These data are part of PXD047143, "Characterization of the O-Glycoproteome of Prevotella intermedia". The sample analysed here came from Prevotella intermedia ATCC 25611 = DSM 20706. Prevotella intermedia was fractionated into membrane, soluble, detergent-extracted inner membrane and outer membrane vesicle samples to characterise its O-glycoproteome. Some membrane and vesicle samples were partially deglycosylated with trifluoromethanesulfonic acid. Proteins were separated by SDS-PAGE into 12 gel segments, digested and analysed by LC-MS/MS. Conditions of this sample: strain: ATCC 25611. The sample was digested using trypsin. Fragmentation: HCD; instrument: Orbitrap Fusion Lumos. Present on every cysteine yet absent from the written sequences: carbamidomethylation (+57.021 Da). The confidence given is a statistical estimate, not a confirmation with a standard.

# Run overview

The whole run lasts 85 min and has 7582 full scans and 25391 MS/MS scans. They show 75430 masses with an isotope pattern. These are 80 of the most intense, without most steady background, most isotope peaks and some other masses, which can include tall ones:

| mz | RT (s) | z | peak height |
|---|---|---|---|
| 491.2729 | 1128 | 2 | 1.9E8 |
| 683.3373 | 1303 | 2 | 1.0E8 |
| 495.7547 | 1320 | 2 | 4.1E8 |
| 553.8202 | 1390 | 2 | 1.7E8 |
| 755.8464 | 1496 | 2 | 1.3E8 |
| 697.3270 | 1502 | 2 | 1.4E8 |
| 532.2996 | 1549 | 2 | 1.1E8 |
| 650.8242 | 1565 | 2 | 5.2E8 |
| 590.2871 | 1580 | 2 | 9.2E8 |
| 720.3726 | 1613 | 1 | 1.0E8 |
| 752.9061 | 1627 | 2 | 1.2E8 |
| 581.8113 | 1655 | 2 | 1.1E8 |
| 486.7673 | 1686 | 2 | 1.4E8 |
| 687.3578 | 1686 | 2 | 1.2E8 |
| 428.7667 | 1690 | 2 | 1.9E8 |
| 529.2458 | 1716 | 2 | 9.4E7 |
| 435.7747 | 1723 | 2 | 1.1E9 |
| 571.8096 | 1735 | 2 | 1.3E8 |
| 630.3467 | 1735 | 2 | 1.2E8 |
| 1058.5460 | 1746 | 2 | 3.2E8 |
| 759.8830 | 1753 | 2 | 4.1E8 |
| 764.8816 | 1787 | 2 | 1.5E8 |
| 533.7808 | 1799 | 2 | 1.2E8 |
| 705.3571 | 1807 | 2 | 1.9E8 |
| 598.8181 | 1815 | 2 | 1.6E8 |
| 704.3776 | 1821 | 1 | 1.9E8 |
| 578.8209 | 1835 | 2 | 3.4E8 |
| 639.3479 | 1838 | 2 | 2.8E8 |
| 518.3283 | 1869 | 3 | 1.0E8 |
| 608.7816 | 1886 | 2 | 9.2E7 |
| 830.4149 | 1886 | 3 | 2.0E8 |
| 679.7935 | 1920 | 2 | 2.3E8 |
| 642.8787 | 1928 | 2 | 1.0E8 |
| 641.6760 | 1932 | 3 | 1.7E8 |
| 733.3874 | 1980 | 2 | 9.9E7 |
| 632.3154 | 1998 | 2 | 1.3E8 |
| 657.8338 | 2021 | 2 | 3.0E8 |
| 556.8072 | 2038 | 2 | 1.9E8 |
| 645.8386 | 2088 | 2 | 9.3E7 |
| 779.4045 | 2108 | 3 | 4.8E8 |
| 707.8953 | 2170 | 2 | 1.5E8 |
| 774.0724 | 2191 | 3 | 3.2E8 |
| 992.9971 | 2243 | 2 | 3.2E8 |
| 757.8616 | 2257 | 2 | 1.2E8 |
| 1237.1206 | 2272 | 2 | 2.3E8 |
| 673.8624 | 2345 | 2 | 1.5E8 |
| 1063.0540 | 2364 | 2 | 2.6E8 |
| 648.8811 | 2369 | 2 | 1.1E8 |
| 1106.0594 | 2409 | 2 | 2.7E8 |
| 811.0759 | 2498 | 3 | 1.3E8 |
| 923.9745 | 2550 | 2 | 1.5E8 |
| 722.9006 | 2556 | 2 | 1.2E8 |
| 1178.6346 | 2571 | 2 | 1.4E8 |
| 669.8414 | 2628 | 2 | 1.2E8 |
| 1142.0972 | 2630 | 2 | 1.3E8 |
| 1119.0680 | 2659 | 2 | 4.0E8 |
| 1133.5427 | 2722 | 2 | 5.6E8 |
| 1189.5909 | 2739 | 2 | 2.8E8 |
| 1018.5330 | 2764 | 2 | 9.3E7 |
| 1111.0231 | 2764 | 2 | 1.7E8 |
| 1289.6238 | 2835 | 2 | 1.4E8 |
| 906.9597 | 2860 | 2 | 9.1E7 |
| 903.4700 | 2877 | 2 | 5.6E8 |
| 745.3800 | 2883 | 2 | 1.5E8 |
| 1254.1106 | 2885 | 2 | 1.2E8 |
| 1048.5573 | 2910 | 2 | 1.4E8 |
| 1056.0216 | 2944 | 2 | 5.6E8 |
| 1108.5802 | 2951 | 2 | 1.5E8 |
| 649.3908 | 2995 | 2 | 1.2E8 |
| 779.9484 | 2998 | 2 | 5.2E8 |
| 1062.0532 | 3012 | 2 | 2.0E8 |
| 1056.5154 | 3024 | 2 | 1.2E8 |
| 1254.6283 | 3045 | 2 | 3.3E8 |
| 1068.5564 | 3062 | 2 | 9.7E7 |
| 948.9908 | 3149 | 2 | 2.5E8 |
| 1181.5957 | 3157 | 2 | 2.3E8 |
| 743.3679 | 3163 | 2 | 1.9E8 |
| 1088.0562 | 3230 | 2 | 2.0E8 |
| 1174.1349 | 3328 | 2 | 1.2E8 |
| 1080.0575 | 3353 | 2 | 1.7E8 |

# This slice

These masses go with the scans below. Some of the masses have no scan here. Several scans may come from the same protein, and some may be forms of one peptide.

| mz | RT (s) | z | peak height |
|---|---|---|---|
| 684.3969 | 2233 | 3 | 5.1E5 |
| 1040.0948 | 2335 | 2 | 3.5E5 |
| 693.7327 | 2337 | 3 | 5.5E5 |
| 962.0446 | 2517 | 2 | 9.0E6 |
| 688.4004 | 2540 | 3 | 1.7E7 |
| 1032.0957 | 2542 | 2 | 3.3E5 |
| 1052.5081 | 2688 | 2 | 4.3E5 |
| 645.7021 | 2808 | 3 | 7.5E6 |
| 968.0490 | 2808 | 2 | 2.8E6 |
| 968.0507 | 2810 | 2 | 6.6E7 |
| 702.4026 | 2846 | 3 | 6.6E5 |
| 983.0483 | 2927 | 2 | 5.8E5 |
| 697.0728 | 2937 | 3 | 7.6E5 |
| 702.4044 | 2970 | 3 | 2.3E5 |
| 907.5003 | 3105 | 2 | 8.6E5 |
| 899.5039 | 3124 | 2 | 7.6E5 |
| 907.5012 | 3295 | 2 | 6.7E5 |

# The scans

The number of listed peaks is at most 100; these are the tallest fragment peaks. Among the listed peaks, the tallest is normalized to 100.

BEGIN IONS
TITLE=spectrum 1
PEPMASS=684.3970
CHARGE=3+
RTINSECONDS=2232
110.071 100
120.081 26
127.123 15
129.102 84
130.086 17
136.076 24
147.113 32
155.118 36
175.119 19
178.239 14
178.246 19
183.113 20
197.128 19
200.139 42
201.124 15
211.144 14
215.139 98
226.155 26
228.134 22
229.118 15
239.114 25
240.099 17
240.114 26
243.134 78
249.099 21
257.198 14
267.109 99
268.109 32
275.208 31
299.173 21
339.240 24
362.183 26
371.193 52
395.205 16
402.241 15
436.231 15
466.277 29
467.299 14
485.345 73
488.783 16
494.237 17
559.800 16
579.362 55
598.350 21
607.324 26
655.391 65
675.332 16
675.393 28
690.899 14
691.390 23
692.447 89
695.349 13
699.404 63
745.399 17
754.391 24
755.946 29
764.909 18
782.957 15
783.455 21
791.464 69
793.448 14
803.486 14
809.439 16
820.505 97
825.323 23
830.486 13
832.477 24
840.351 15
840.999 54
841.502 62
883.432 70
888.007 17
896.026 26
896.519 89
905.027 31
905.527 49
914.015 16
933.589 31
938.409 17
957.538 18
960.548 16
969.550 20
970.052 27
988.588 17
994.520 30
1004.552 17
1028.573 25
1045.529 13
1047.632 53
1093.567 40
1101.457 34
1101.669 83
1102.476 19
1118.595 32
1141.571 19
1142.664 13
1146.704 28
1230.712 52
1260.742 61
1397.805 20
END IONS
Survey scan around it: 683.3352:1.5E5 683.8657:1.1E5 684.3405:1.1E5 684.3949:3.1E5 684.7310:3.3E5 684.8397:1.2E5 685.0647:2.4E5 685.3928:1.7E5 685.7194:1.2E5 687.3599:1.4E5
Interpreted peaks:
m/z 147.11: y1
m/z 466.28: y3
m/z 579.36: y4
m/z 692.45: y5
m/z 820.51: y6
m/z 933.59: y7
m/z 467.30: y7++
m/z 1047.63: y8
m/z 1146.70: y9
m/z 1260.74: y10
m/z 1397.81: y11
m/z 699.40: y11++
m/z 755.95: y12++
m/z 791.46: y13++
m/z 841.00: y14++
m/z 905.03: y15++
m/z 969.55: y16++
m/z 243.13: b2
m/z 371.19: b3
m/z 1004.55: b9
m/z 1118.60: b10
m/z 559.80: b10++
m/z 129.10: y1-H2O
m/z 130.09: y1-NH3
m/z 402.24: y6-NH3++
m/z 782.96: y13-NH3++
m/z 896.52: y15-NH3++
m/z 960.55: y16-H2O++
m/z 215.14: a2
m/z 200.14: int(QV-CO)
m/z 228.13: int(QV)
m/z 299.17: int(QVA)
m/z 436.23: int(ALHN)
m/z 110.07: imm H
m/z 136.08: imm Y
m/z 783.46: y13-NH3++ M+1
m/z 841.50: y14++ M+1
m/z 905.53: y15++ M+1
m/z 970.05: y16++ M+1
Proposed peptide: LEQVALHNVNIQILYRK
ID confidence: 99%
From: Crp/Fnr family transcriptional regulator (CLI71_08375, A0A0H5B0K2)

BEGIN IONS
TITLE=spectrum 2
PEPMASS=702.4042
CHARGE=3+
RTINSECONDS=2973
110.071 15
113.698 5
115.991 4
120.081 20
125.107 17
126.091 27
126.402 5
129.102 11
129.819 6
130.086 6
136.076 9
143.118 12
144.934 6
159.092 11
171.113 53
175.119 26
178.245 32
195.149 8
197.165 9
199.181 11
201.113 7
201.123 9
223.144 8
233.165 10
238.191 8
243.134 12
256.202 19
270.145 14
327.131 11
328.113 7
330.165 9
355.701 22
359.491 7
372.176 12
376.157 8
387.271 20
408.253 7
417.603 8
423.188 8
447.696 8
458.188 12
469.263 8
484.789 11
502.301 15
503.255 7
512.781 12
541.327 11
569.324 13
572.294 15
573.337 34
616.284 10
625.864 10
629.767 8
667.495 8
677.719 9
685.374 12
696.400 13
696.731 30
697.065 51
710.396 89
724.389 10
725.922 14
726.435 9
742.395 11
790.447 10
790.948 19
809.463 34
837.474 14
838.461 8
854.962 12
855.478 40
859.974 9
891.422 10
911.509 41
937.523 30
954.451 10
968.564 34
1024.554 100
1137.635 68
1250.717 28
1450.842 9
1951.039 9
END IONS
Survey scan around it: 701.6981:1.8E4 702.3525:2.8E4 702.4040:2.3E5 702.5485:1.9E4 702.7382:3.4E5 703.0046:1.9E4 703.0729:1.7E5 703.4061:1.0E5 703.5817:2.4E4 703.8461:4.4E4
Interpreted peaks:
m/z 175.12: y1
m/z 387.27: y3
m/z 502.30: y4
m/z 573.34: y5
m/z 710.40: y6
m/z 355.70: y6++
m/z 809.46: y7
m/z 937.52: y8
m/z 469.26: y8++
m/z 1024.55: y9
m/z 512.78: y9++
m/z 1137.64: y10
m/z 569.32: y10++
m/z 1250.72: y11
m/z 625.86: y11++
m/z 1450.84: y13
m/z 725.92: y13++
m/z 790.45: y14++
m/z 854.96: y15++
m/z 911.51: y16++
m/z 171.11: b1
m/z 742.40: b6
m/z 855.48: b7
m/z 968.56: b8
m/z 484.79: b8++
m/z 541.33: b9++
m/z 859.97: b15++
m/z 724.39: b6-H2O
m/z 837.47: b7-H2O
m/z 838.46: b7-NH3
m/z 143.12: a1
m/z 256.20: a2
m/z 696.40: p-H2O+++
m/z 696.73: p-NH3+++
m/z 201.12: int(SL)
m/z 243.13: int(LE)
m/z 330.17: int(ESL)
m/z 372.18: int(LEE)
m/z 110.07: imm H
m/z 697.07: p-NH3+++ M+1
Proposed peptide: [+42.0106]-KILEESLIISQVHADLVR
ID confidence: 90%
From: Crp/Fnr family transcriptional regulator (CLI71_08375, A0A0H5B0K2)

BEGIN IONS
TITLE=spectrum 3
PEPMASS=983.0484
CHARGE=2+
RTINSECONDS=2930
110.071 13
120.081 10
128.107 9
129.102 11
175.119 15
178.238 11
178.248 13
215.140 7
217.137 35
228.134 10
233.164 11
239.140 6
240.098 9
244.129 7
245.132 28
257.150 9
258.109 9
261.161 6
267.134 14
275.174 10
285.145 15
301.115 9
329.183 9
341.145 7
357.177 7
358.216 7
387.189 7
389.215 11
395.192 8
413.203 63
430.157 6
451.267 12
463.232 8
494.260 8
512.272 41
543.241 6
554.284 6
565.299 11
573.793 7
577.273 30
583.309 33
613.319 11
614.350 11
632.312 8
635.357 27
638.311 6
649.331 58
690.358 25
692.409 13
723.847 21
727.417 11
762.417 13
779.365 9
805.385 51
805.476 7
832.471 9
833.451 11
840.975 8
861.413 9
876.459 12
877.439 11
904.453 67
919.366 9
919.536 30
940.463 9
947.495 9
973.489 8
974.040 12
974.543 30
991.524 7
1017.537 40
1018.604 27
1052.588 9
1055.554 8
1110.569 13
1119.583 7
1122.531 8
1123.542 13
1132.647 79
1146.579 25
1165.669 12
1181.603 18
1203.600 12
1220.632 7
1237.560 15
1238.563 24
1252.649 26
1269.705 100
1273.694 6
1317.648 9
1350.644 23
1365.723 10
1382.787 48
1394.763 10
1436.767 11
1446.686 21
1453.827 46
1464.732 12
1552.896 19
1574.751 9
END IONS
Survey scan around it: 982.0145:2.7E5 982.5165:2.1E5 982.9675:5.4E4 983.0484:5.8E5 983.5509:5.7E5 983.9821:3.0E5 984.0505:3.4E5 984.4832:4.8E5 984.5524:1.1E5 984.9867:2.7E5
Interpreted peaks:
m/z 175.12: y1
m/z 451.27: y3
m/z 692.41: y5
m/z 919.54: y7
m/z 1018.60: y8
m/z 1132.65: y9
m/z 1269.71: y10
m/z 635.36: y10++
m/z 1382.79: y11
m/z 1453.83: y12
m/z 727.42: y12++
m/z 1552.90: y13
m/z 840.98: y14++
m/z 285.15: b2
m/z 413.20: b3
m/z 512.27: b4
m/z 583.31: b5
m/z 833.45: b7
m/z 947.50: b8
m/z 1273.69: b11
m/z 832.47: y14-NH3++
m/z 267.13: b2-H2O
m/z 395.19: b3-H2O
m/z 494.26: b4-H2O
m/z 565.30: b5-H2O
m/z 128.11: a1
m/z 257.15: a2
m/z 974.04: p-H2O++
m/z 974.54: p-NH3++
m/z 228.13: int(QV)
m/z 240.10: int(EQ-H2O)
m/z 258.11: int(EQ)
m/z 357.18: int(EQV)
m/z 110.07: imm H
Proposed peptide: [+42.0106]-LEQVALHNVNIQILYR
ID confidence: 70%
From: Crp/Fnr family transcriptional regulator (CLI71_08375, A0A0H5B0K2), if the peptide is right

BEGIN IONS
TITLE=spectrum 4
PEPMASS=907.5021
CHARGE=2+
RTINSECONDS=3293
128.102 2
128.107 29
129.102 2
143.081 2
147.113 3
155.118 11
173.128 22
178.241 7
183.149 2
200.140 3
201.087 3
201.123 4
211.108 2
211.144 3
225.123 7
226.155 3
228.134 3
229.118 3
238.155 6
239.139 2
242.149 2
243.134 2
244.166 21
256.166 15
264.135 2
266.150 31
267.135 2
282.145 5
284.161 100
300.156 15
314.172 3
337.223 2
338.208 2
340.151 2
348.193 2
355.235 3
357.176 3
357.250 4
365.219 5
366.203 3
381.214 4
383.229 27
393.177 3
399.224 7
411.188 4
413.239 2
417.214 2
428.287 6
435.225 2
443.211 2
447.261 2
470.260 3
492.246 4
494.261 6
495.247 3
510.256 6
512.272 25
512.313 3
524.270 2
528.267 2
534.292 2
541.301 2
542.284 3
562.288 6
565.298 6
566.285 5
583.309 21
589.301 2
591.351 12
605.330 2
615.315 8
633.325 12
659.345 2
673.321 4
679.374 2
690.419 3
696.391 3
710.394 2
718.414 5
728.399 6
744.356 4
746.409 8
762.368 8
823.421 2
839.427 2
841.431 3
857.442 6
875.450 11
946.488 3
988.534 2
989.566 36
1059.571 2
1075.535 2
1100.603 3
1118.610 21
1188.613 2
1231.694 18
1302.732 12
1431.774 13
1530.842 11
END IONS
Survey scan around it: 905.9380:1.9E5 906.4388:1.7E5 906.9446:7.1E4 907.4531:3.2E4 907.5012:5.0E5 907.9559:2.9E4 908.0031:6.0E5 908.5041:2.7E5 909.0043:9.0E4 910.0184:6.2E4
Interpreted peaks: no assignments
Proposed peptide: no reliable match

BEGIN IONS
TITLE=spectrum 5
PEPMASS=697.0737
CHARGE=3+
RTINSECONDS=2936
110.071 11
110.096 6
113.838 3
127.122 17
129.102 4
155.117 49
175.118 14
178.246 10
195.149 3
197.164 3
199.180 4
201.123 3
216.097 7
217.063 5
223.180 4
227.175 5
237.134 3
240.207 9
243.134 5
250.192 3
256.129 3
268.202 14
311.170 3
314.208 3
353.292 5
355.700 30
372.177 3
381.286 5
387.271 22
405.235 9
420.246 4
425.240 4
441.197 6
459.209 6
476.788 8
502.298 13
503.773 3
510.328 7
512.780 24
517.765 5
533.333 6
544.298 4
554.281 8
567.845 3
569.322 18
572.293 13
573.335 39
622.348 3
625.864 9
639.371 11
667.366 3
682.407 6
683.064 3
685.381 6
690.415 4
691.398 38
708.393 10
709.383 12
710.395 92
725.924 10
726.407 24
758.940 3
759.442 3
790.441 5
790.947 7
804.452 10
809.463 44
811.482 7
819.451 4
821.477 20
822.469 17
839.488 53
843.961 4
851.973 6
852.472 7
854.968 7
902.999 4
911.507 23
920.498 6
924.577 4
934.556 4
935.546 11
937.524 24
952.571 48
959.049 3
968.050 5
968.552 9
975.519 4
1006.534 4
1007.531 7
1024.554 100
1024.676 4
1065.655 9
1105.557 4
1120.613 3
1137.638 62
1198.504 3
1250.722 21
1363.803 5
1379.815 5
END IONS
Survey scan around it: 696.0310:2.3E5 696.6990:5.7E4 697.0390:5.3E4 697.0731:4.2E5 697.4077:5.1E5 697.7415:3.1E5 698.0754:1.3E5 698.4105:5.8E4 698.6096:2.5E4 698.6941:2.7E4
Relative to scan 2, the neutral mass is about 15.99 Da lighter. Shared peaks include that scan's y10, y10++, y11, y11++, y13++, y14++, y15++ and y16++. Shifted by that mass, divided by the ion's charge: that scan's b1 to 155.12, b6 to 726.41, b7 to 839.49, b8 to 952.57, b8++ to 476.79.
Interpreted peaks:
m/z 175.12: y1
m/z 387.27: y3
m/z 502.30: y4
m/z 573.34: y5
m/z 710.40: y6
m/z 355.70: y6++
m/z 809.46: y7
m/z 405.24: y7++
m/z 937.52: y8
m/z 1024.55: y9
m/z 512.78: y9++
m/z 1137.64: y10
m/z 569.32: y10++
m/z 1250.72: y11
m/z 625.86: y11++
m/z 1363.80: y12
m/z 682.41: y12++
m/z 725.92: y13++
m/z 790.44: y14++
m/z 854.97: y15++
m/z 911.51: y16++
m/z 968.05: y17++
m/z 155.12: b1
m/z 268.20: b2
m/z 381.29: b3
m/z 510.33: b4
m/z 639.37: b5
m/z 726.41: b6
m/z 839.49: b7
m/z 420.25: b7++
m/z 952.57: b8
m/z 476.79: b8++
m/z 1065.66: b9
m/z 533.33: b9++
m/z 1379.82: b12
m/z 690.42: b12++
m/z 758.94: b13++
m/z 851.97: b15++
m/z 920.50: y8-NH3
m/z 1006.53: y9-H2O
m/z 1007.53: y9-NH3
m/z 503.77: y9-H2O++
m/z 1120.61: y10-NH3
m/z 903.00: y16-NH3++
m/z 959.05: y17-H2O++
m/z 250.19: b2-H2O
m/z 622.35: b5-NH3
m/z 708.39: b6-H2O
m/z 709.38: b6-NH3
m/z 821.48: b7-H2O
m/z 934.56: b8-H2O
m/z 935.55: b8-NH3
m/z 567.85: b10-H2O++
m/z 127.12: a1
m/z 240.21: a2
m/z 353.29: a3
m/z 924.58: a8
m/z 691.40: p-NH3+++
m/z 199.18: int(IL-CO)
m/z 201.12: int(SL)
m/z 216.10: int(SQ)
m/z 227.18: int(IL)
m/z 237.13: int(VH)
m/z 243.13: int(LE)
m/z 314.21: int(SLI)
m/z 372.18: int(LEE)
m/z 459.21: int(LEES)
m/z 110.07: imm H
m/z 759.44: b13++ M+1
m/z 790.95: y14++ M+1
m/z 852.47: b15++ M+1
m/z 968.55: y17++ M+1
Proposed peptide: [+26.0157]-KILEESLIISQVHADLVR
ID confidence: 90%
From: Crp/Fnr family transcriptional regulator (CLI71_08375, A0A0H5B0K2)

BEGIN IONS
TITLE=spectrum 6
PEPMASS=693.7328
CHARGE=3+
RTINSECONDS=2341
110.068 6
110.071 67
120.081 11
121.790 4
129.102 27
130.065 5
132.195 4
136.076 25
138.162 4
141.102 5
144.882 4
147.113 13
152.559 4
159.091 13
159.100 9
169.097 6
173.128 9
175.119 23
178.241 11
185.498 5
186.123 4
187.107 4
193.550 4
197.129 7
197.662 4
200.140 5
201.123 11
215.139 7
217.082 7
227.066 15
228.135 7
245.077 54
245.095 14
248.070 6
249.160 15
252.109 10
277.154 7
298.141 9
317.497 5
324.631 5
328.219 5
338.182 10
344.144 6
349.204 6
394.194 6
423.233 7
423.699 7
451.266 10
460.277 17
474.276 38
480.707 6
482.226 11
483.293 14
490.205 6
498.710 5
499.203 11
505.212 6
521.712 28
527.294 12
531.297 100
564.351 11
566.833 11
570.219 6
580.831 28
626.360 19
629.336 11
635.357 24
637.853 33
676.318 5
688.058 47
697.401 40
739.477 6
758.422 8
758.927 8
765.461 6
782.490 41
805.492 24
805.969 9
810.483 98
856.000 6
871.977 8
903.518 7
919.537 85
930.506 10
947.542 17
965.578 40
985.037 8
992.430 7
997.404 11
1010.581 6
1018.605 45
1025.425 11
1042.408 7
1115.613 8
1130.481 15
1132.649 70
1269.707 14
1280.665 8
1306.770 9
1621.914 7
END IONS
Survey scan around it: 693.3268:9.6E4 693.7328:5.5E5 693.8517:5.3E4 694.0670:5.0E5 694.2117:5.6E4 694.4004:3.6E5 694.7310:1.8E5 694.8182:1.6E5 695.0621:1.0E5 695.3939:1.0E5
Interpreted peaks:
m/z 175.12: y1
m/z 338.18: y2
m/z 451.27: y3
m/z 564.35: y4
m/z 805.49: y6
m/z 919.54: y7
m/z 460.28: y7++
m/z 1018.61: y8
m/z 1132.65: y9
m/z 566.83: y9++
m/z 1269.71: y10
m/z 635.36: y10++
m/z 527.29: b4
m/z 626.36: b5
m/z 697.40: b6
m/z 349.20: b6++
m/z 810.48: b7
m/z 947.54: b8
m/z 474.28: b8++
m/z 531.30: b9++
m/z 580.83: b10++
m/z 637.85: b11++
m/z 758.42: b13++
m/z 1115.61: y9-NH3
m/z 629.34: b11-NH3++
m/z 782.49: a7
m/z 688.06: p-NH3+++
m/z 200.14: int(QV-CO)
m/z 228.14: int(QV)
m/z 249.16: int(LY-CO)
m/z 252.11: int(HN)
m/z 277.15: int(LY)
m/z 110.07: imm H
m/z 136.08: imm Y
m/z 758.93: b13++ M+1
Proposed peptide: RLEQVALHNVNIQILYR
ID confidence: 99%
From: Crp/Fnr family transcriptional regulator (CLI71_08375, A0A0H5B0K2)

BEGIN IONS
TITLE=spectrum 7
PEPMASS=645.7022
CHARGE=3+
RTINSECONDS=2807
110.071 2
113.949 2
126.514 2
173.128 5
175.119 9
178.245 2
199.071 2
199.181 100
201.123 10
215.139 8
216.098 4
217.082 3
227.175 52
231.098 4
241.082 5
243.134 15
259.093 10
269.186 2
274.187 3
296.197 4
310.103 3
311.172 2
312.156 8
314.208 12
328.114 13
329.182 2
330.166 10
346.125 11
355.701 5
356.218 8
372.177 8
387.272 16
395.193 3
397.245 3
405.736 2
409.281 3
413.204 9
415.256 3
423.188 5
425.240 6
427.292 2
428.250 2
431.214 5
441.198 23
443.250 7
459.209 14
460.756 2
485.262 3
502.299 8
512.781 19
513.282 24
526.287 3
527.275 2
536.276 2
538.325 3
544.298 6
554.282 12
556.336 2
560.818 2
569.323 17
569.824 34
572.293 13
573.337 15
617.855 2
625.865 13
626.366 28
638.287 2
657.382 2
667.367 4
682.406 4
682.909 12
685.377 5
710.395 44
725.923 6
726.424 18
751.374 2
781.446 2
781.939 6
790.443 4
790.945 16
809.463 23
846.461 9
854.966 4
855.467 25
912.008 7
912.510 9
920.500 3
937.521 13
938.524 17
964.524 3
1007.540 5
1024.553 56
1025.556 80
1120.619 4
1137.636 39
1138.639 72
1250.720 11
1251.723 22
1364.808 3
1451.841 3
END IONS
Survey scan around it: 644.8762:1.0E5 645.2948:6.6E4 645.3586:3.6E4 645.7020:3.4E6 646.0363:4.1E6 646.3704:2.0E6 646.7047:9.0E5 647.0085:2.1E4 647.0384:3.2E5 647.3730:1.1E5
Compared with scan 5, the neutral mass is about 154.11 Da lighter. Shared peaks include scan 5's y10, y10++, y11, y11++, y12++, y13++, y14++ and y15++. Shifted by that mass: that scan's b3 to 227.18 (b2 here), b4 to 356.22 (b3 here), b5 to 485.26 (b4 here), b6 to 572.29 (b5 here), b7 to 685.38 (b6 here).
Interpreted peaks:
m/z 175.12: y1
m/z 274.19: y2
m/z 387.27: y3
m/z 502.30: y4
m/z 573.34: y5
m/z 710.40: y6
m/z 355.70: y6++
m/z 809.46: y7
m/z 937.52: y8
m/z 1024.55: y9
m/z 512.78: y9++
m/z 1137.64: y10
m/z 569.32: y10++
m/z 1250.72: y11
m/z 625.87: y11++
m/z 682.41: y12++
m/z 725.92: y13++
m/z 790.44: y14++
m/z 854.97: y15++
m/z 227.18: b2
m/z 356.22: b3
m/z 485.26: b4
m/z 572.29: b5
m/z 685.38: b6
m/z 920.50: y8-NH3
m/z 460.76: y8-NH3++
m/z 1120.62: y10-NH3
m/z 781.45: y14-H2O++
m/z 554.28: b5-H2O
m/z 667.37: b6-H2O
m/z 199.18: a2
m/z 544.30: a5
m/z 657.38: a6
m/z 173.13: int(SL-CO)
m/z 199.07: int(ES-H2O)
m/z 201.12: int(SL)
m/z 215.14: int(LE-CO)
m/z 216.10: int(SQ)
m/z 217.08: int(ES)
m/z 231.10: int(EE-CO)
m/z 241.08: int(EE-H2O)
m/z 243.13: int(LE)
m/z 259.09: int(EE)
m/z 296.20: int(SLI-H2O)
m/z 311.17: int(ISQ-H2O)
m/z 312.16: int(ESL-H2O)
m/z 314.21: int(SLI)
m/z 328.11: int(EES-H2O)
m/z 329.18: int(ISQ)
m/z 330.17: int(ESL)
m/z 346.13: int(EES)
m/z 372.18: int(LEE)
m/z 427.29: int(SLII)
m/z 428.25: int(ISQV)
m/z 443.25: int(ESLI)
m/z 459.21: int(LEES)
m/z 110.07: imm H
Proposed peptide: ILEESLIISQVHADLVR
ID confidence: 99%
From: Crp/Fnr family transcriptional regulator (CLI71_08375, A0A0H5B0K2)

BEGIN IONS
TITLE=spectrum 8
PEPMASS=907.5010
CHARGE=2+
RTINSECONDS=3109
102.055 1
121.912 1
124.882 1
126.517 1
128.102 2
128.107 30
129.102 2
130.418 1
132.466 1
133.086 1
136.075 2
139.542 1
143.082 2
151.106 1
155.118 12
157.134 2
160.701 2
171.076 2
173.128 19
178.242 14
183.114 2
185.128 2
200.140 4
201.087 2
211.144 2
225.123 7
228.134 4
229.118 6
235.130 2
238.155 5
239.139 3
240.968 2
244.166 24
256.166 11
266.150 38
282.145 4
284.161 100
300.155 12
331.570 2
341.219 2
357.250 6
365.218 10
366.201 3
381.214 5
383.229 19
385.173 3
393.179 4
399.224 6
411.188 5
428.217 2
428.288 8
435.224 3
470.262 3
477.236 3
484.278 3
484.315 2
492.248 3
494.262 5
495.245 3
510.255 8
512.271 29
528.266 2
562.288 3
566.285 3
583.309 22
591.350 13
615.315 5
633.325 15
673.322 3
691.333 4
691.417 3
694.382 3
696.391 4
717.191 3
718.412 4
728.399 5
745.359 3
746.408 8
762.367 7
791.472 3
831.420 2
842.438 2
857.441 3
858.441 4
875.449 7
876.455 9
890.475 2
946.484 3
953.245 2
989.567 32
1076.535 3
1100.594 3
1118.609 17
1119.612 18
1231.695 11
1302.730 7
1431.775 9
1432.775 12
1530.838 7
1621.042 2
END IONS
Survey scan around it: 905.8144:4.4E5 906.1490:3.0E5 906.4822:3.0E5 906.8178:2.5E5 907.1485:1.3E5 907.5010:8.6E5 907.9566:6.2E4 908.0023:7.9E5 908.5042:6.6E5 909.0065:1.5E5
Interpreted peaks:
m/z 244.17: y2
m/z 357.25: y3
m/z 428.29: y4
m/z 591.35: y5
m/z 791.47: y7
m/z 989.57: y9
m/z 1118.61: y10
m/z 1231.70: y11
m/z 1302.73: y12
m/z 1431.78: y13
m/z 1530.84: y14
m/z 284.16: b2
m/z 383.23: b3
m/z 512.27: b4
m/z 583.31: b5
m/z 696.39: b6
m/z 129.10: y1-H2O
m/z 1100.59: y10-H2O
m/z 266.15: b2-H2O
m/z 365.22: b3-H2O
m/z 366.20: b3-NH3
m/z 494.26: b4-H2O
m/z 495.25: b4-NH3
m/z 566.29: b5-NH3
m/z 128.11: a1
m/z 256.17: a2
m/z 484.28: a4
m/z 157.13: int(AI-CO)
m/z 185.13: int(AI)
m/z 200.14: int(QV-CO)
m/z 201.09: int(EA)
m/z 211.14: int(LP)
m/z 228.13: int(QV)
m/z 229.12: int(VE)
m/z 282.15: int(VEA-H2O)
m/z 300.16: int(VEA)
m/z 399.22: int(PTTV)
m/z 428.22: int(QVEA)
m/z 435.22: int(TVYA)
m/z 562.29: int(PTTVY)
m/z 633.33: int(PTTVYA)
m/z 102.06: imm E
m/z 136.08: imm Y
m/z 1119.61: y10 M+1
m/z 1432.78: y13 M+1
Proposed peptide: [+42.0106]-LQVEAIEPTTVYALPK
ID confidence: 70%
From: Crp/Fnr family transcriptional regulator (CLI71_08375, A0A0H5B0K2), if the peptide is right

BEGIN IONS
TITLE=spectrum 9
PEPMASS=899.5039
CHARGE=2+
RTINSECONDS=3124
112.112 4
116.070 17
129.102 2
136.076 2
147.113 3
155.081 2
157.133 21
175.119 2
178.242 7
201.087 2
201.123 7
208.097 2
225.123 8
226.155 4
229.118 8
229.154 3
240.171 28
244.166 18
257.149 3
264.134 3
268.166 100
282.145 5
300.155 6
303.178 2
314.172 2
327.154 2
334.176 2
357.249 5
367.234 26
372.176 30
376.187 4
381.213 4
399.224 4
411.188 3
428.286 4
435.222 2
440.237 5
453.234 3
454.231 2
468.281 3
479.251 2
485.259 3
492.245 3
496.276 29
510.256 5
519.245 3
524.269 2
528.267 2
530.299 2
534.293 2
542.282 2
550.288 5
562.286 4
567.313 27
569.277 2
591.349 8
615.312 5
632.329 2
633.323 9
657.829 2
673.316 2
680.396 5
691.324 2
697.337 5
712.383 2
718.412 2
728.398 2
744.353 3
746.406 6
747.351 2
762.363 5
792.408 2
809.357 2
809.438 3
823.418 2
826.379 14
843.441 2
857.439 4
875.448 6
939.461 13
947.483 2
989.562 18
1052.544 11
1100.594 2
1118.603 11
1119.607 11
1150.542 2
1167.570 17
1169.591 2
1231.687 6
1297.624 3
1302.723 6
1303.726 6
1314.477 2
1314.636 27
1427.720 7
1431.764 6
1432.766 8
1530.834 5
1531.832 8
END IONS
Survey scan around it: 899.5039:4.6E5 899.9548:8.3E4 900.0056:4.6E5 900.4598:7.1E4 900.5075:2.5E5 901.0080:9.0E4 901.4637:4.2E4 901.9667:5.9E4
Interpreted peaks:
m/z 147.11: y1
m/z 244.17: y2
m/z 357.25: y3
m/z 428.29: y4
m/z 591.35: y5
m/z 989.56: y9
m/z 1118.60: y10
m/z 1231.69: y11
m/z 1302.72: y12
m/z 1431.76: y13
m/z 1530.83: y14
m/z 268.17: b2
m/z 367.23: b3
m/z 496.28: b4
m/z 567.31: b5
m/z 680.40: b6
m/z 809.44: b7
m/z 129.10: y1-H2O
m/z 226.16: y2-H2O
m/z 1100.59: y10-H2O
m/z 479.25: b4-NH3
m/z 550.29: b5-NH3
m/z 792.41: b7-NH3
m/z 112.11: a1
m/z 240.17: a2
m/z 468.28: a4
m/z 201.09: int(EA)
m/z 201.12: int(TV)
m/z 229.12: int(VE)
m/z 282.15: int(VEA-H2O)
m/z 300.16: int(VEA)
m/z 314.17: int(EAI)
m/z 334.18: int(VYA)
m/z 399.22: int(PTTV)
m/z 435.22: int(TVYA)
m/z 562.29: int(PTTVY)
m/z 633.32: int(PTTVYA)
m/z 136.08: imm Y
m/z 1119.61: y10 M+1
m/z 1303.73: y12 M+1
m/z 1432.77: y13 M+1
m/z 1531.83: y14 M+1
Proposed peptide: [+26.0157]-LQVEAIEPTTVYALPK
ID confidence: 85%
From: Crp/Fnr family transcriptional regulator (CLI71_08375, A0A0H5B0K2)

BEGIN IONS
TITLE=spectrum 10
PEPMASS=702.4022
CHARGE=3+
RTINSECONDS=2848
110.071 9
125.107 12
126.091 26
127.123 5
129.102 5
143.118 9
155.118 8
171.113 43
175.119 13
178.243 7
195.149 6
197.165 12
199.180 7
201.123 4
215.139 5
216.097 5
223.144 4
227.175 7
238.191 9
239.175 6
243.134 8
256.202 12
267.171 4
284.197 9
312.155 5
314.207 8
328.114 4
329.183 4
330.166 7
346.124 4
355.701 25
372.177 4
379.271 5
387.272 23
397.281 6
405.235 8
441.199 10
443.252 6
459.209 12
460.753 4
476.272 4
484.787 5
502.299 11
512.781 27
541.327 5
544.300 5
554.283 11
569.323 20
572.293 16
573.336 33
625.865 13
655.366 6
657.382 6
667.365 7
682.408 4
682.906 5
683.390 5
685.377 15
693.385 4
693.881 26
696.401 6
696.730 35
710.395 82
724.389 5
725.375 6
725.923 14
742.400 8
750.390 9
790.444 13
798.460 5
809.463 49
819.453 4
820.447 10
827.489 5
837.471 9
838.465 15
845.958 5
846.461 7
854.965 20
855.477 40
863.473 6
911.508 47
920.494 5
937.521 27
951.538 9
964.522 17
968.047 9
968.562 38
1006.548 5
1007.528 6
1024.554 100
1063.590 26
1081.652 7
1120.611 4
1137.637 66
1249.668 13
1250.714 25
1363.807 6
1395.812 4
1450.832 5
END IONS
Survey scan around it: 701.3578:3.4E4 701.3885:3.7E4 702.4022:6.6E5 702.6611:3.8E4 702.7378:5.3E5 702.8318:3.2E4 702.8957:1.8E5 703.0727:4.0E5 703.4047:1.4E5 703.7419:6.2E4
Same precursor as scan 2, but 2 min earlier. Shared peaks include that scan's y10++, y11, y11++, y13, y13++, y14++, y15++ and y16++.
Interpreted peaks:
m/z 175.12: y1
m/z 387.27: y3
m/z 502.30: y4
m/z 573.34: y5
m/z 710.40: y6
m/z 355.70: y6++
m/z 809.46: y7
m/z 405.24: y7++
m/z 937.52: y8
m/z 1024.55: y9
m/z 512.78: y9++
m/z 1137.64: y10
m/z 569.32: y10++
m/z 1250.71: y11
m/z 625.87: y11++
m/z 1363.81: y12
m/z 682.41: y12++
m/z 1450.83: y13
m/z 725.92: y13++
m/z 790.44: y14++
m/z 854.97: y15++
m/z 911.51: y16++
m/z 968.05: y17++
m/z 171.11: b1
m/z 284.20: b2
m/z 397.28: b3
m/z 655.37: b5
m/z 742.40: b6
m/z 855.48: b7
m/z 968.56: b8
m/z 484.79: b8++
m/z 1081.65: b9
m/z 541.33: b9++
m/z 1395.81: b12
m/z 920.49: y8-NH3
m/z 460.75: y8-NH3++
m/z 1006.55: y9-H2O
m/z 1007.53: y9-NH3
m/z 1120.61: y10-NH3
m/z 845.96: y15-H2O++
m/z 267.17: b2-NH3
m/z 379.27: b3-H2O
m/z 724.39: b6-H2O
m/z 725.38: b6-NH3
m/z 837.47: b7-H2O
m/z 951.54: b8-NH3
m/z 476.27: b8-NH3++
m/z 143.12: a1
m/z 256.20: a2
m/z 827.49: a7
m/z 696.40: p-H2O+++
m/z 696.73: p-NH3+++
m/z 199.18: int(IL-CO)
m/z 201.12: int(SL)
m/z 215.14: int(LE-CO)
m/z 216.10: int(SQ)
m/z 227.18: int(IL)
m/z 243.13: int(LE)
m/z 312.16: int(ESL-H2O)
m/z 314.21: int(SLI)
m/z 328.11: int(EES-H2O)
m/z 329.18: int(ISQ)
m/z 330.17: int(ESL)
m/z 346.12: int(EES)
m/z 372.18: int(LEE)
m/z 443.25: int(ESLI)
m/z 459.21: int(LEES)
m/z 110.07: imm H
m/z 682.91: y12++ M+1
m/z 846.46: y15-H2O++ M+1
Proposed peptide: [+42.0106]-KILEESLIISQVHADLVR
ID confidence: 90%
From: Crp/Fnr family transcriptional regulator (CLI71_08375, A0A0H5B0K2)

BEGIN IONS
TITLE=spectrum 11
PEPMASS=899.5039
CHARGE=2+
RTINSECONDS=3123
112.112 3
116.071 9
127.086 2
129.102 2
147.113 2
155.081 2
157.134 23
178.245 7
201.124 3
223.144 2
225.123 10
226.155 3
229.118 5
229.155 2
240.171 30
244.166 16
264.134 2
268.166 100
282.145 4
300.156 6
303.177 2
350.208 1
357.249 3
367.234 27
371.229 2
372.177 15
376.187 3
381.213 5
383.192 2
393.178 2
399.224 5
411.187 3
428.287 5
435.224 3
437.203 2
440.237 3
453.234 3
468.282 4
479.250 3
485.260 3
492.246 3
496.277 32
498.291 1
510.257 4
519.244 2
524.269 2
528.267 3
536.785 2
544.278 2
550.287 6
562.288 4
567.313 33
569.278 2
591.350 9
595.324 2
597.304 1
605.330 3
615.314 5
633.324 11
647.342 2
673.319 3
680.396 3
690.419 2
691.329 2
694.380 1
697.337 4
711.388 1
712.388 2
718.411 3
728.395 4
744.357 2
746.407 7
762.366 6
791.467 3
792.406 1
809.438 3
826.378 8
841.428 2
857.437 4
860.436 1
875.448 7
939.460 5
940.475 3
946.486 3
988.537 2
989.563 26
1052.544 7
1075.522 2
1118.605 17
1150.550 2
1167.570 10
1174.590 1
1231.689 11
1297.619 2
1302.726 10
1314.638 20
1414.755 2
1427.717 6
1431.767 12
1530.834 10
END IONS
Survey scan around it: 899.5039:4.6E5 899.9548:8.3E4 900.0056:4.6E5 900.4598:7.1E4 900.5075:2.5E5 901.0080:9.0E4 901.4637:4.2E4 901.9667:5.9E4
The same precursor as scan 9 and at about the same time. Shared peaks include scan 9's y4, y5, y9, y10, y11, y12, y13 and y14.
Interpreted peaks:
m/z 147.11: y1
m/z 244.17: y2
m/z 357.25: y3
m/z 428.29: y4
m/z 591.35: y5
m/z 690.42: y6
m/z 791.47: y7
m/z 989.56: y9
m/z 1118.61: y10
m/z 1231.69: y11
m/z 1302.73: y12
m/z 1431.77: y13
m/z 1530.83: y14
m/z 268.17: b2
m/z 367.23: b3
m/z 496.28: b4
m/z 567.31: b5
m/z 680.40: b6
m/z 809.44: b7
m/z 129.10: y1-H2O
m/z 226.16: y2-H2O
m/z 1414.76: y13-NH3
m/z 350.21: b3-NH3
m/z 479.25: b4-NH3
m/z 550.29: b5-NH3
m/z 792.41: b7-NH3
m/z 112.11: a1
m/z 240.17: a2
m/z 468.28: a4
m/z 201.12: int(TV)
m/z 229.12: int(VE)
m/z 282.15: int(VEA-H2O)
m/z 300.16: int(VEA)
m/z 399.22: int(PTTV)
m/z 435.22: int(TVYA)
m/z 562.29: int(PTTVY)
m/z 633.32: int(PTTVYA)
Proposed peptide: [+26.0157]-LQVEAIEPTTVYALPK
ID confidence: 80%
From: Crp/Fnr family transcriptional regulator (CLI71_08375, A0A0H5B0K2), if the peptide is right

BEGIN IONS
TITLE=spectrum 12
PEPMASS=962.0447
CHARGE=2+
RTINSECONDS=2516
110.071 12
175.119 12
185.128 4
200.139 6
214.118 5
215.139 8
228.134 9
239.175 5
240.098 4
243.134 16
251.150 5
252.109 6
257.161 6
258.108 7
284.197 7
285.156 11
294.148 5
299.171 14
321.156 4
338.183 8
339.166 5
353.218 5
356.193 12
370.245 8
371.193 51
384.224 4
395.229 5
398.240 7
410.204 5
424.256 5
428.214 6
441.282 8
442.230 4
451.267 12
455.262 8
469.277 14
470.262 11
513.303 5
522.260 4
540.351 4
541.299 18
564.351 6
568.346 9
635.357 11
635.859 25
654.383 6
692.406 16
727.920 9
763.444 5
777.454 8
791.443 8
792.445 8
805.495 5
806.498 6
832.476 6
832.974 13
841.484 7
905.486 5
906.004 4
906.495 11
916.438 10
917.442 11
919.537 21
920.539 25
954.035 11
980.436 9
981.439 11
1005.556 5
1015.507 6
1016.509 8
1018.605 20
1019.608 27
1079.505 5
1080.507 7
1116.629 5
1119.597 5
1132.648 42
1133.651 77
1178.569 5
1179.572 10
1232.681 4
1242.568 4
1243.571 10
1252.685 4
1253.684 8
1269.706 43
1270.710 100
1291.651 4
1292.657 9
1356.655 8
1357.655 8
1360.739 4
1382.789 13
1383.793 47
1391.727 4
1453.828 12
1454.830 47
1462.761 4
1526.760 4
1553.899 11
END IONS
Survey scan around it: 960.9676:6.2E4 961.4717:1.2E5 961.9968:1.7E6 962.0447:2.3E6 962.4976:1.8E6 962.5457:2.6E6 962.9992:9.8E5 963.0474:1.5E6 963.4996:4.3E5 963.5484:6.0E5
Relative to scan 1, the neutral mass is about 128.09 Da lighter. Recurring here: scan 1's b2 and b3. Shifted by that mass: scan 1's y3 to 338.18 (y2 here), y4 to 451.27 (y3 here), y5 to 564.35 (y4 here), y6 to 692.41 (y5 here), y7 to 805.50 (y6 here).
Interpreted peaks:
m/z 175.12: y1
m/z 338.18: y2
m/z 451.27: y3
m/z 564.35: y4
m/z 692.41: y5
m/z 805.50: y6
m/z 919.54: y7
m/z 1018.61: y8
m/z 1132.65: y9
m/z 1269.71: y10
m/z 635.36: y10++
m/z 1382.79: y11
m/z 1453.83: y12
m/z 243.13: b2
m/z 371.19: b3
m/z 470.26: b4
m/z 541.30: b5
m/z 654.38: b6
m/z 791.44: b7
m/z 905.49: b8
m/z 321.16: y2-NH3
m/z 1252.69: y10-NH3
m/z 832.48: y14-NH3++
m/z 215.14: a2
m/z 513.30: a5
m/z 763.44: a7
m/z 284.20: int(VAL)
m/z 356.19: int(NIQ)
m/z 428.21: int(EQVA)
m/z 455.26: int(VNIQ)
m/z 110.07: imm H
m/z 832.97: y14-NH3++ M+1
Proposed peptide: LEQVALHNVNIQILYR
ID confidence: 99%
From: Crp/Fnr family transcriptional regulator (CLI71_08375, A0A0H5B0K2)
Further peaks fit a co-eluting peptide: LAGGVAVLYVGANSEVEM[+15.9949]K [z=2] - b2 185.13, y2 294.15, b4 299.17, b5 398.24, b6 469.28, y4 522.26, b7 568.35, y9 980.44, y10 1079.51, y11 1242.57

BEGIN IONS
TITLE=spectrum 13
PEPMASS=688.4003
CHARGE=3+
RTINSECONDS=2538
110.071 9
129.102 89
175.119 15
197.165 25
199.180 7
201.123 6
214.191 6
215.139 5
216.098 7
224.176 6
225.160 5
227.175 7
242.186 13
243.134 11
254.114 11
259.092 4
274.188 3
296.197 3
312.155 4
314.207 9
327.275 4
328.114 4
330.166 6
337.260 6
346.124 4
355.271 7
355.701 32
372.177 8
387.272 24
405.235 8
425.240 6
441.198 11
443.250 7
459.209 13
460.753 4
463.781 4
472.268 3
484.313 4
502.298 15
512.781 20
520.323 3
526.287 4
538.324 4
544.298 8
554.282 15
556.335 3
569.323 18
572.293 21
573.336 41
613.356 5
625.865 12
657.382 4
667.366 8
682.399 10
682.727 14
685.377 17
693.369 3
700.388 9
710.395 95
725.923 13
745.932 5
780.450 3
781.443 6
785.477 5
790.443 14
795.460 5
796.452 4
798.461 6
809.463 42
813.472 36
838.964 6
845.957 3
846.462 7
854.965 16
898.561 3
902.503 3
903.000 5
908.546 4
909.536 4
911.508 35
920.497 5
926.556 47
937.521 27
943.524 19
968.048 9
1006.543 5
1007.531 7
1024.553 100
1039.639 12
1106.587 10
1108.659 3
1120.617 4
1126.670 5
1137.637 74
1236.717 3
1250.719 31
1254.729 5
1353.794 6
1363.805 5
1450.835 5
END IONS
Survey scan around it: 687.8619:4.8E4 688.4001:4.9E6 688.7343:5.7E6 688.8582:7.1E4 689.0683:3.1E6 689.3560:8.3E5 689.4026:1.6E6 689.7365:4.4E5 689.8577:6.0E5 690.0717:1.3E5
Compared with scan 5, this peptide measures about 26.02 Da lighter. Recurring here: scan 5's y11, y11++, y12, y13++, y14++, y15++, y16++ and y17++. Shifted by that mass: scan 5's b2 to 242.19, b3 to 355.27, b4 to 484.31, b5 to 613.36, b6 to 700.39.
Interpreted peaks:
m/z 175.12: y1
m/z 274.19: y2
m/z 387.27: y3
m/z 502.30: y4
m/z 573.34: y5
m/z 710.40: y6
m/z 355.70: y6++
m/z 809.46: y7
m/z 405.24: y7++
m/z 937.52: y8
m/z 1024.55: y9
m/z 512.78: y9++
m/z 1137.64: y10
m/z 569.32: y10++
m/z 1250.72: y11
m/z 625.87: y11++
m/z 1363.81: y12
m/z 1450.84: y13
m/z 725.92: y13++
m/z 790.44: y14++
m/z 854.97: y15++
m/z 911.51: y16++
m/z 968.05: y17++
m/z 242.19: b2
m/z 355.27: b3
m/z 484.31: b4
m/z 613.36: b5
m/z 700.39: b6
m/z 813.47: b7
m/z 926.56: b8
m/z 463.78: b8++
m/z 1039.64: b9
m/z 520.32: b9++
m/z 1126.67: b10
m/z 1254.73: b11
m/z 1353.79: b12
m/z 745.93: b13++
m/z 838.96: b15++
m/z 693.37: y6-NH3
m/z 920.50: y8-NH3
m/z 460.75: y8-NH3++
m/z 1006.54: y9-H2O
m/z 1007.53: y9-NH3
m/z 1120.62: y10-NH3
m/z 845.96: y15-H2O++
m/z 902.50: y16-H2O++
m/z 903.00: y16-NH3++
m/z 224.18: b2-H2O
m/z 225.16: b2-NH3
m/z 337.26: b3-H2O
m/z 795.46: b7-H2O
m/z 796.45: b7-NH3
m/z 908.55: b8-H2O
m/z 909.54: b8-NH3
m/z 1108.66: b10-H2O
m/z 1236.72: b11-H2O
m/z 214.19: a2
m/z 327.28: a3
m/z 785.48: a7
m/z 898.56: a8
m/z 682.73: p-NH3+++
m/z 199.18: int(IL-CO)
m/z 201.12: int(SL)
m/z 215.14: int(LE-CO)
m/z 216.10: int(SQ)
m/z 227.18: int(IL)
m/z 243.13: int(LE)
m/z 259.09: int(EE)
m/z 296.20: int(SLI-H2O)
m/z 312.16: int(ESL-H2O)
m/z 314.21: int(SLI)
m/z 328.11: int(EES-H2O)
m/z 330.17: int(ESL)
m/z 346.12: int(EES)
m/z 372.18: int(LEE)
m/z 443.25: int(ESLI)
m/z 459.21: int(LEES)
m/z 110.07: imm H
Proposed peptide: KILEESLIISQVHADLVR
ID confidence: 99%
From: Crp/Fnr family transcriptional regulator (CLI71_08375, A0A0H5B0K2)

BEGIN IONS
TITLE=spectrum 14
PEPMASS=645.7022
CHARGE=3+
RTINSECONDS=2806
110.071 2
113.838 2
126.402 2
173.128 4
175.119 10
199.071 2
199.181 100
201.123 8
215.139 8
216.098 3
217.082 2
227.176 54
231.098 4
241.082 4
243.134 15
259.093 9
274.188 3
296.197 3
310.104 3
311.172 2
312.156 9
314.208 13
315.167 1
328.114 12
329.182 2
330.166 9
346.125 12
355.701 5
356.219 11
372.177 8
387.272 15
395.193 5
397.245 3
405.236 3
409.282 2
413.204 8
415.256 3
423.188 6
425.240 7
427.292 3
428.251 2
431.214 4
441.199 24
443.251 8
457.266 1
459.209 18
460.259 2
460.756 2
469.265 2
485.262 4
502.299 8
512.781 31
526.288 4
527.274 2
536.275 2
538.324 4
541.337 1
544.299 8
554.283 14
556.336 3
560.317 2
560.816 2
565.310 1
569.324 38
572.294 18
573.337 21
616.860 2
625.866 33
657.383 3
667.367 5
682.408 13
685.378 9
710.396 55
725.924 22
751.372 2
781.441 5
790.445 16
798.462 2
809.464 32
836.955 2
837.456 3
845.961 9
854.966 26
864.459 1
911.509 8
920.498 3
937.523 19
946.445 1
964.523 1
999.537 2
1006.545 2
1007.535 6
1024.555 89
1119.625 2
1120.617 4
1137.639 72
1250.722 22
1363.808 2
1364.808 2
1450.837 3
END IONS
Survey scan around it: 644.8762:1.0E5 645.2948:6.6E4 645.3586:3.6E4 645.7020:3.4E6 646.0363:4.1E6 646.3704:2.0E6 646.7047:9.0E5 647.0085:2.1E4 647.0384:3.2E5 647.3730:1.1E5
Same precursor as scan 7 and at about the same time. Shared peaks include scan 7's y10, y10++, y11, y11++, y12++, y13++, y14++ and y15++.
Interpreted peaks:
m/z 175.12: y1
m/z 274.19: y2
m/z 387.27: y3
m/z 502.30: y4
m/z 573.34: y5
m/z 710.40: y6
m/z 355.70: y6++
m/z 809.46: y7
m/z 405.24: y7++
m/z 937.52: y8
m/z 469.27: y8++
m/z 1024.56: y9
m/z 512.78: y9++
m/z 1137.64: y10
m/z 569.32: y10++
m/z 1250.72: y11
m/z 625.87: y11++
m/z 1363.81: y12
m/z 682.41: y12++
m/z 1450.84: y13
m/z 725.92: y13++
m/z 790.45: y14++
m/z 854.97: y15++
m/z 911.51: y16++
m/z 227.18: b2
m/z 356.22: b3
m/z 485.26: b4
m/z 572.29: b5
m/z 685.38: b6
m/z 798.46: b7
m/z 920.50: y8-NH3
m/z 460.26: y8-H2O++
m/z 460.76: y8-NH3++
m/z 1006.55: y9-H2O
m/z 1007.54: y9-NH3
m/z 1119.63: y10-H2O
m/z 1120.62: y10-NH3
m/z 560.32: y10-H2O++
m/z 616.86: y11-H2O++
m/z 781.44: y14-H2O++
m/z 845.96: y15-H2O++
m/z 554.28: b5-H2O
m/z 667.37: b6-H2O
m/z 199.18: a2
m/z 457.27: a4
m/z 544.30: a5
m/z 657.38: a6
m/z 173.13: int(SL-CO)
m/z 199.07: int(ES-H2O)
m/z 201.12: int(SL)
m/z 215.14: int(LE-CO)
m/z 216.10: int(SQ)
m/z 217.08: int(ES)
m/z 231.10: int(EE-CO)
m/z 241.08: int(EE-H2O)
m/z 243.13: int(LE)
m/z 259.09: int(EE)
m/z 296.20: int(SLI-H2O)
m/z 311.17: int(ISQ-H2O)
m/z 312.16: int(ESL-H2O)
m/z 314.21: int(SLI)
m/z 315.17: int(SQV)
m/z 328.11: int(EES-H2O)
m/z 329.18: int(ISQ)
m/z 330.17: int(ESL)
m/z 346.13: int(EES)
m/z 372.18: int(LEE)
m/z 427.29: int(SLII)
m/z 428.25: int(ISQV)
m/z 443.25: int(ESLI)
m/z 459.21: int(LEES)
m/z 110.07: imm H
m/z 560.82: y10-H2O++ M+1
m/z 1364.81: y12 M+1
Proposed peptide: ILEESLIISQVHADLVR
ID confidence: 99%
From: Crp/Fnr family transcriptional regulator (CLI71_08375, A0A0H5B0K2)

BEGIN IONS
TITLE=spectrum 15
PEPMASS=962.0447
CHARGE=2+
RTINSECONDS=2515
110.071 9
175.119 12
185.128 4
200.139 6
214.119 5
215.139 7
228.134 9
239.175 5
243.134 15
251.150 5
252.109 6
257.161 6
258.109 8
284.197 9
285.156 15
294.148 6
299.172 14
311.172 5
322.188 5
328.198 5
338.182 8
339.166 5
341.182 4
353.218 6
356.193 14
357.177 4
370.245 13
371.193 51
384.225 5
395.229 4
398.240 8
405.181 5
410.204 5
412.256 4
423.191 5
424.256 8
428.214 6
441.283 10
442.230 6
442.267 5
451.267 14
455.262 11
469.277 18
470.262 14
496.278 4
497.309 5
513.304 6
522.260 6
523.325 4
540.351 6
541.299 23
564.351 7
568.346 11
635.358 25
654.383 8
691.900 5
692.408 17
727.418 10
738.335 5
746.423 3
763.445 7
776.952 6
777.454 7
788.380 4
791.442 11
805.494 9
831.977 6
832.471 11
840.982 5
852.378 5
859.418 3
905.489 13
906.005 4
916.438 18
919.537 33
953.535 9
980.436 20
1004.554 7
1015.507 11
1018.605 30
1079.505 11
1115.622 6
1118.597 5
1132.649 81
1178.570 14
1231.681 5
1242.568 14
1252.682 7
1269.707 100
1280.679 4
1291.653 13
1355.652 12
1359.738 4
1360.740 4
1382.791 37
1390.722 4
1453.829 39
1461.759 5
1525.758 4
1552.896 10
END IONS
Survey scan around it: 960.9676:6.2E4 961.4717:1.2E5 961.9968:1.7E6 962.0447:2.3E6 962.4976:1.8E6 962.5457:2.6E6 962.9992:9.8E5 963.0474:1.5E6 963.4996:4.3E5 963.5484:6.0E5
The same precursor as scan 12 and at about the same time. The peaks in common include that scan's y6, y7, y8, y9, y10, y10++, y11 and y12.
Interpreted peaks:
m/z 175.12: y1
m/z 338.18: y2
m/z 451.27: y3
m/z 564.35: y4
m/z 692.41: y5
m/z 805.49: y6
m/z 919.54: y7
m/z 1018.61: y8
m/z 1132.65: y9
m/z 1269.71: y10
m/z 635.36: y10++
m/z 1382.79: y11
m/z 691.90: y11++
m/z 1453.83: y12
m/z 727.42: y12++
m/z 1552.90: y13
m/z 776.95: y13++
m/z 840.98: y14++
m/z 243.13: b2
m/z 371.19: b3
m/z 470.26: b4
m/z 541.30: b5
m/z 654.38: b6
m/z 791.44: b7
m/z 905.49: b8
m/z 1004.55: b9
m/z 1118.60: b10
m/z 1231.68: b11
m/z 1359.74: b12
m/z 1115.62: y9-NH3
m/z 1252.68: y10-NH3
m/z 832.47: y14-NH3++
m/z 215.14: a2
m/z 442.27: a4
m/z 513.30: a5
m/z 763.45: a7
m/z 953.54: p-NH3++
m/z 200.14: int(QV-CO)
m/z 214.12: int(NV)
m/z 228.13: int(QV)
m/z 251.15: int(LH)
m/z 252.11: int(HN)
m/z 258.11: int(EQ)
m/z 284.20: int(VAL)
m/z 322.19: int(ALH)
m/z 339.17: int(EQV-H2O)
m/z 356.19: int(NIQ)
m/z 357.18: int(EQV)
m/z 412.26: int(QVAL)
m/z 428.21: int(EQVA)
m/z 455.26: int(VNIQ)
m/z 110.07: imm H
m/z 777.45: y13++ M+1
m/z 1360.74: b12 M+1
Proposed peptide: LEQVALHNVNIQILYR
ID confidence: 99%
From: Crp/Fnr family transcriptional regulator (CLI71_08375, A0A0H5B0K2)
Further peaks fit a co-eluting peptide: LAGGVAVLYVGANSEVEM[+15.9949]K [z=2] - b2 185.13, y2 294.15, b4 299.17, b5 398.24, y3 423.19, b6 469.28, y4 522.26, b7 568.35, y6 738.34, y7 852.38, y9 980.44, y10 1079.51, y11 1242.57, y12 1355.65, y14 1525.76

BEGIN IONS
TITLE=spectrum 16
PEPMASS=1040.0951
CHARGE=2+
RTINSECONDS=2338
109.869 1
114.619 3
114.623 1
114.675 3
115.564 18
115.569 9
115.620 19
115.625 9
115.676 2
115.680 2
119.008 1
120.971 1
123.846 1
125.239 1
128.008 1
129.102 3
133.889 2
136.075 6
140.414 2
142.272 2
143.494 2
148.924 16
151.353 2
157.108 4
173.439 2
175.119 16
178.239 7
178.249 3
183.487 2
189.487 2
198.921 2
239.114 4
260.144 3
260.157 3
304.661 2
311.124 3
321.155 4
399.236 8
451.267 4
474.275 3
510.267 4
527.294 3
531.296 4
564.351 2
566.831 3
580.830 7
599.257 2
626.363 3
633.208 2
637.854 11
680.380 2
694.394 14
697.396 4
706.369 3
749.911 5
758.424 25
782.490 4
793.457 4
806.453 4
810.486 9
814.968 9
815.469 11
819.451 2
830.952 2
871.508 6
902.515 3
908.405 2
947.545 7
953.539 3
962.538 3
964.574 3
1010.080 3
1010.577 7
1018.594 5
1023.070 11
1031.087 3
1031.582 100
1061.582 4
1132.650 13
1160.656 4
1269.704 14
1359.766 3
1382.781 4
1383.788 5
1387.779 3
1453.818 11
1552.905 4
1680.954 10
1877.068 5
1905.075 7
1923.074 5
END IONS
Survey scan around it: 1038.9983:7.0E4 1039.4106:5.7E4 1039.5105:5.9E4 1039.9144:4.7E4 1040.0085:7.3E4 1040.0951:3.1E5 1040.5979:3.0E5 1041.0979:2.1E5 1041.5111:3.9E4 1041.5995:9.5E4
Same neutral mass as scan 6, at another charge and at about the same time. The peaks in common include that scan's b13++, y1, y3, y4, y8, y9, y9++ and y10.
Interpreted peaks:
m/z 175.12: y1
m/z 451.27: y3
m/z 564.35: y4
m/z 1018.59: y8
m/z 1132.65: y9
m/z 566.83: y9++
m/z 1269.70: y10
m/z 1382.78: y11
m/z 1453.82: y12
m/z 1552.91: y13
m/z 1680.95: y14
m/z 1923.07: y16
m/z 399.24: b3
m/z 527.29: b4
m/z 626.36: b5
m/z 697.40: b6
m/z 810.49: b7
m/z 947.55: b8
m/z 474.28: b8++
m/z 1061.58: b9
m/z 531.30: b9++
m/z 1160.66: b10
m/z 580.83: b10++
m/z 637.85: b11++
m/z 1387.78: b12
m/z 694.39: b12++
m/z 758.42: b13++
m/z 814.97: b14++
m/z 871.51: b15++
m/z 1905.08: b16
m/z 157.11: y1-H2O
m/z 321.16: y2-NH3
m/z 902.52: y7-NH3
m/z 953.54: y16-NH3++
m/z 510.27: b4-NH3
m/z 680.38: b6-NH3
m/z 793.46: b7-NH3
m/z 749.91: b13-NH3++
m/z 806.45: b14-NH3++
m/z 782.49: a7
m/z 1877.07: a16
m/z 1031.09: p-H2O++
m/z 1031.58: p-NH3++
m/z 136.08: imm Y
m/z 815.47: b14++ M+1
m/z 1383.79: y11 M+1
Proposed peptide: RLEQVALHNVNIQILYR
ID confidence: 99%
From: Crp/Fnr family transcriptional regulator (CLI71_08375, A0A0H5B0K2)

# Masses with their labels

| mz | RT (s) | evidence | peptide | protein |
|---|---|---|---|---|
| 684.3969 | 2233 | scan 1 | LEQVALHNVNIQILYRK | Crp/Fnr family transcriptional regulator (A0A0H5B0K2) |
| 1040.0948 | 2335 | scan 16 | RLEQVALHNVNIQILYR | Crp/Fnr family transcriptional regulator (A0A0H5B0K2) |
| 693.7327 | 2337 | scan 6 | RLEQVALHNVNIQILYR | Crp/Fnr family transcriptional regulator (A0A0H5B0K2) |
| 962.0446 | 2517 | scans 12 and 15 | LEQVALHNVNIQILYR | Crp/Fnr family transcriptional regulator (A0A0H5B0K2) |
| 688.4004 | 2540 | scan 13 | KILEESLIISQVHADLVR | Crp/Fnr family transcriptional regulator (A0A0H5B0K2) |
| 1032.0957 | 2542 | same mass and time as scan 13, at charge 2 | KILEESLIISQVHADLVR | Crp/Fnr family transcriptional regulator (A0A0H5B0K2) |
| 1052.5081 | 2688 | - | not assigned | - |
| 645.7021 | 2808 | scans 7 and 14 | ILEESLIISQVHADLVR | Crp/Fnr family transcriptional regulator (A0A0H5B0K2) |
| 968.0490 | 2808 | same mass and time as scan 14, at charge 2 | ILEESLIISQVHADLVR | Crp/Fnr family transcriptional regulator (A0A0H5B0K2) |
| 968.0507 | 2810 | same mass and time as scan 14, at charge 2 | ILEESLIISQVHADLVR | Crp/Fnr family transcriptional regulator (A0A0H5B0K2) |
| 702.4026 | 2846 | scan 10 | [+42.0106]-KILEESLIISQVHADLVR | Crp/Fnr family transcriptional regulator (A0A0H5B0K2) |
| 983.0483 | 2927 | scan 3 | [+42.0106]-LEQVALHNVNIQILYR (uncertain) | Crp/Fnr family transcriptional regulator (A0A0H5B0K2), if the peptide is right |
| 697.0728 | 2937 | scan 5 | [+26.0157]-KILEESLIISQVHADLVR | Crp/Fnr family transcriptional regulator (A0A0H5B0K2) |
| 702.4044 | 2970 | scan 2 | [+42.0106]-KILEESLIISQVHADLVR | Crp/Fnr family transcriptional regulator (A0A0H5B0K2) |
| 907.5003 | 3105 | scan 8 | [+42.0106]-LQVEAIEPTTVYALPK (uncertain) | Crp/Fnr family transcriptional regulator (A0A0H5B0K2), if the peptide is right |
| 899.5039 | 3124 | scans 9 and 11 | [+26.0157]-LQVEAIEPTTVYALPK | Crp/Fnr family transcriptional regulator (A0A0H5B0K2) |
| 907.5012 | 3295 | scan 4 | not assigned | - |

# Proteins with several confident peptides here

- Scans 1, 2, 5, 6, 7, 9, 10, 12, 13, 14, 15 and 16: 6 peptides of Crp/Fnr family transcriptional regulator (CLI71_08375, A0A0H5B0K2). These scans cover residues 98-113 and 115-149 of its 197 residues. Scans 3, 8 and 11 may belong here too.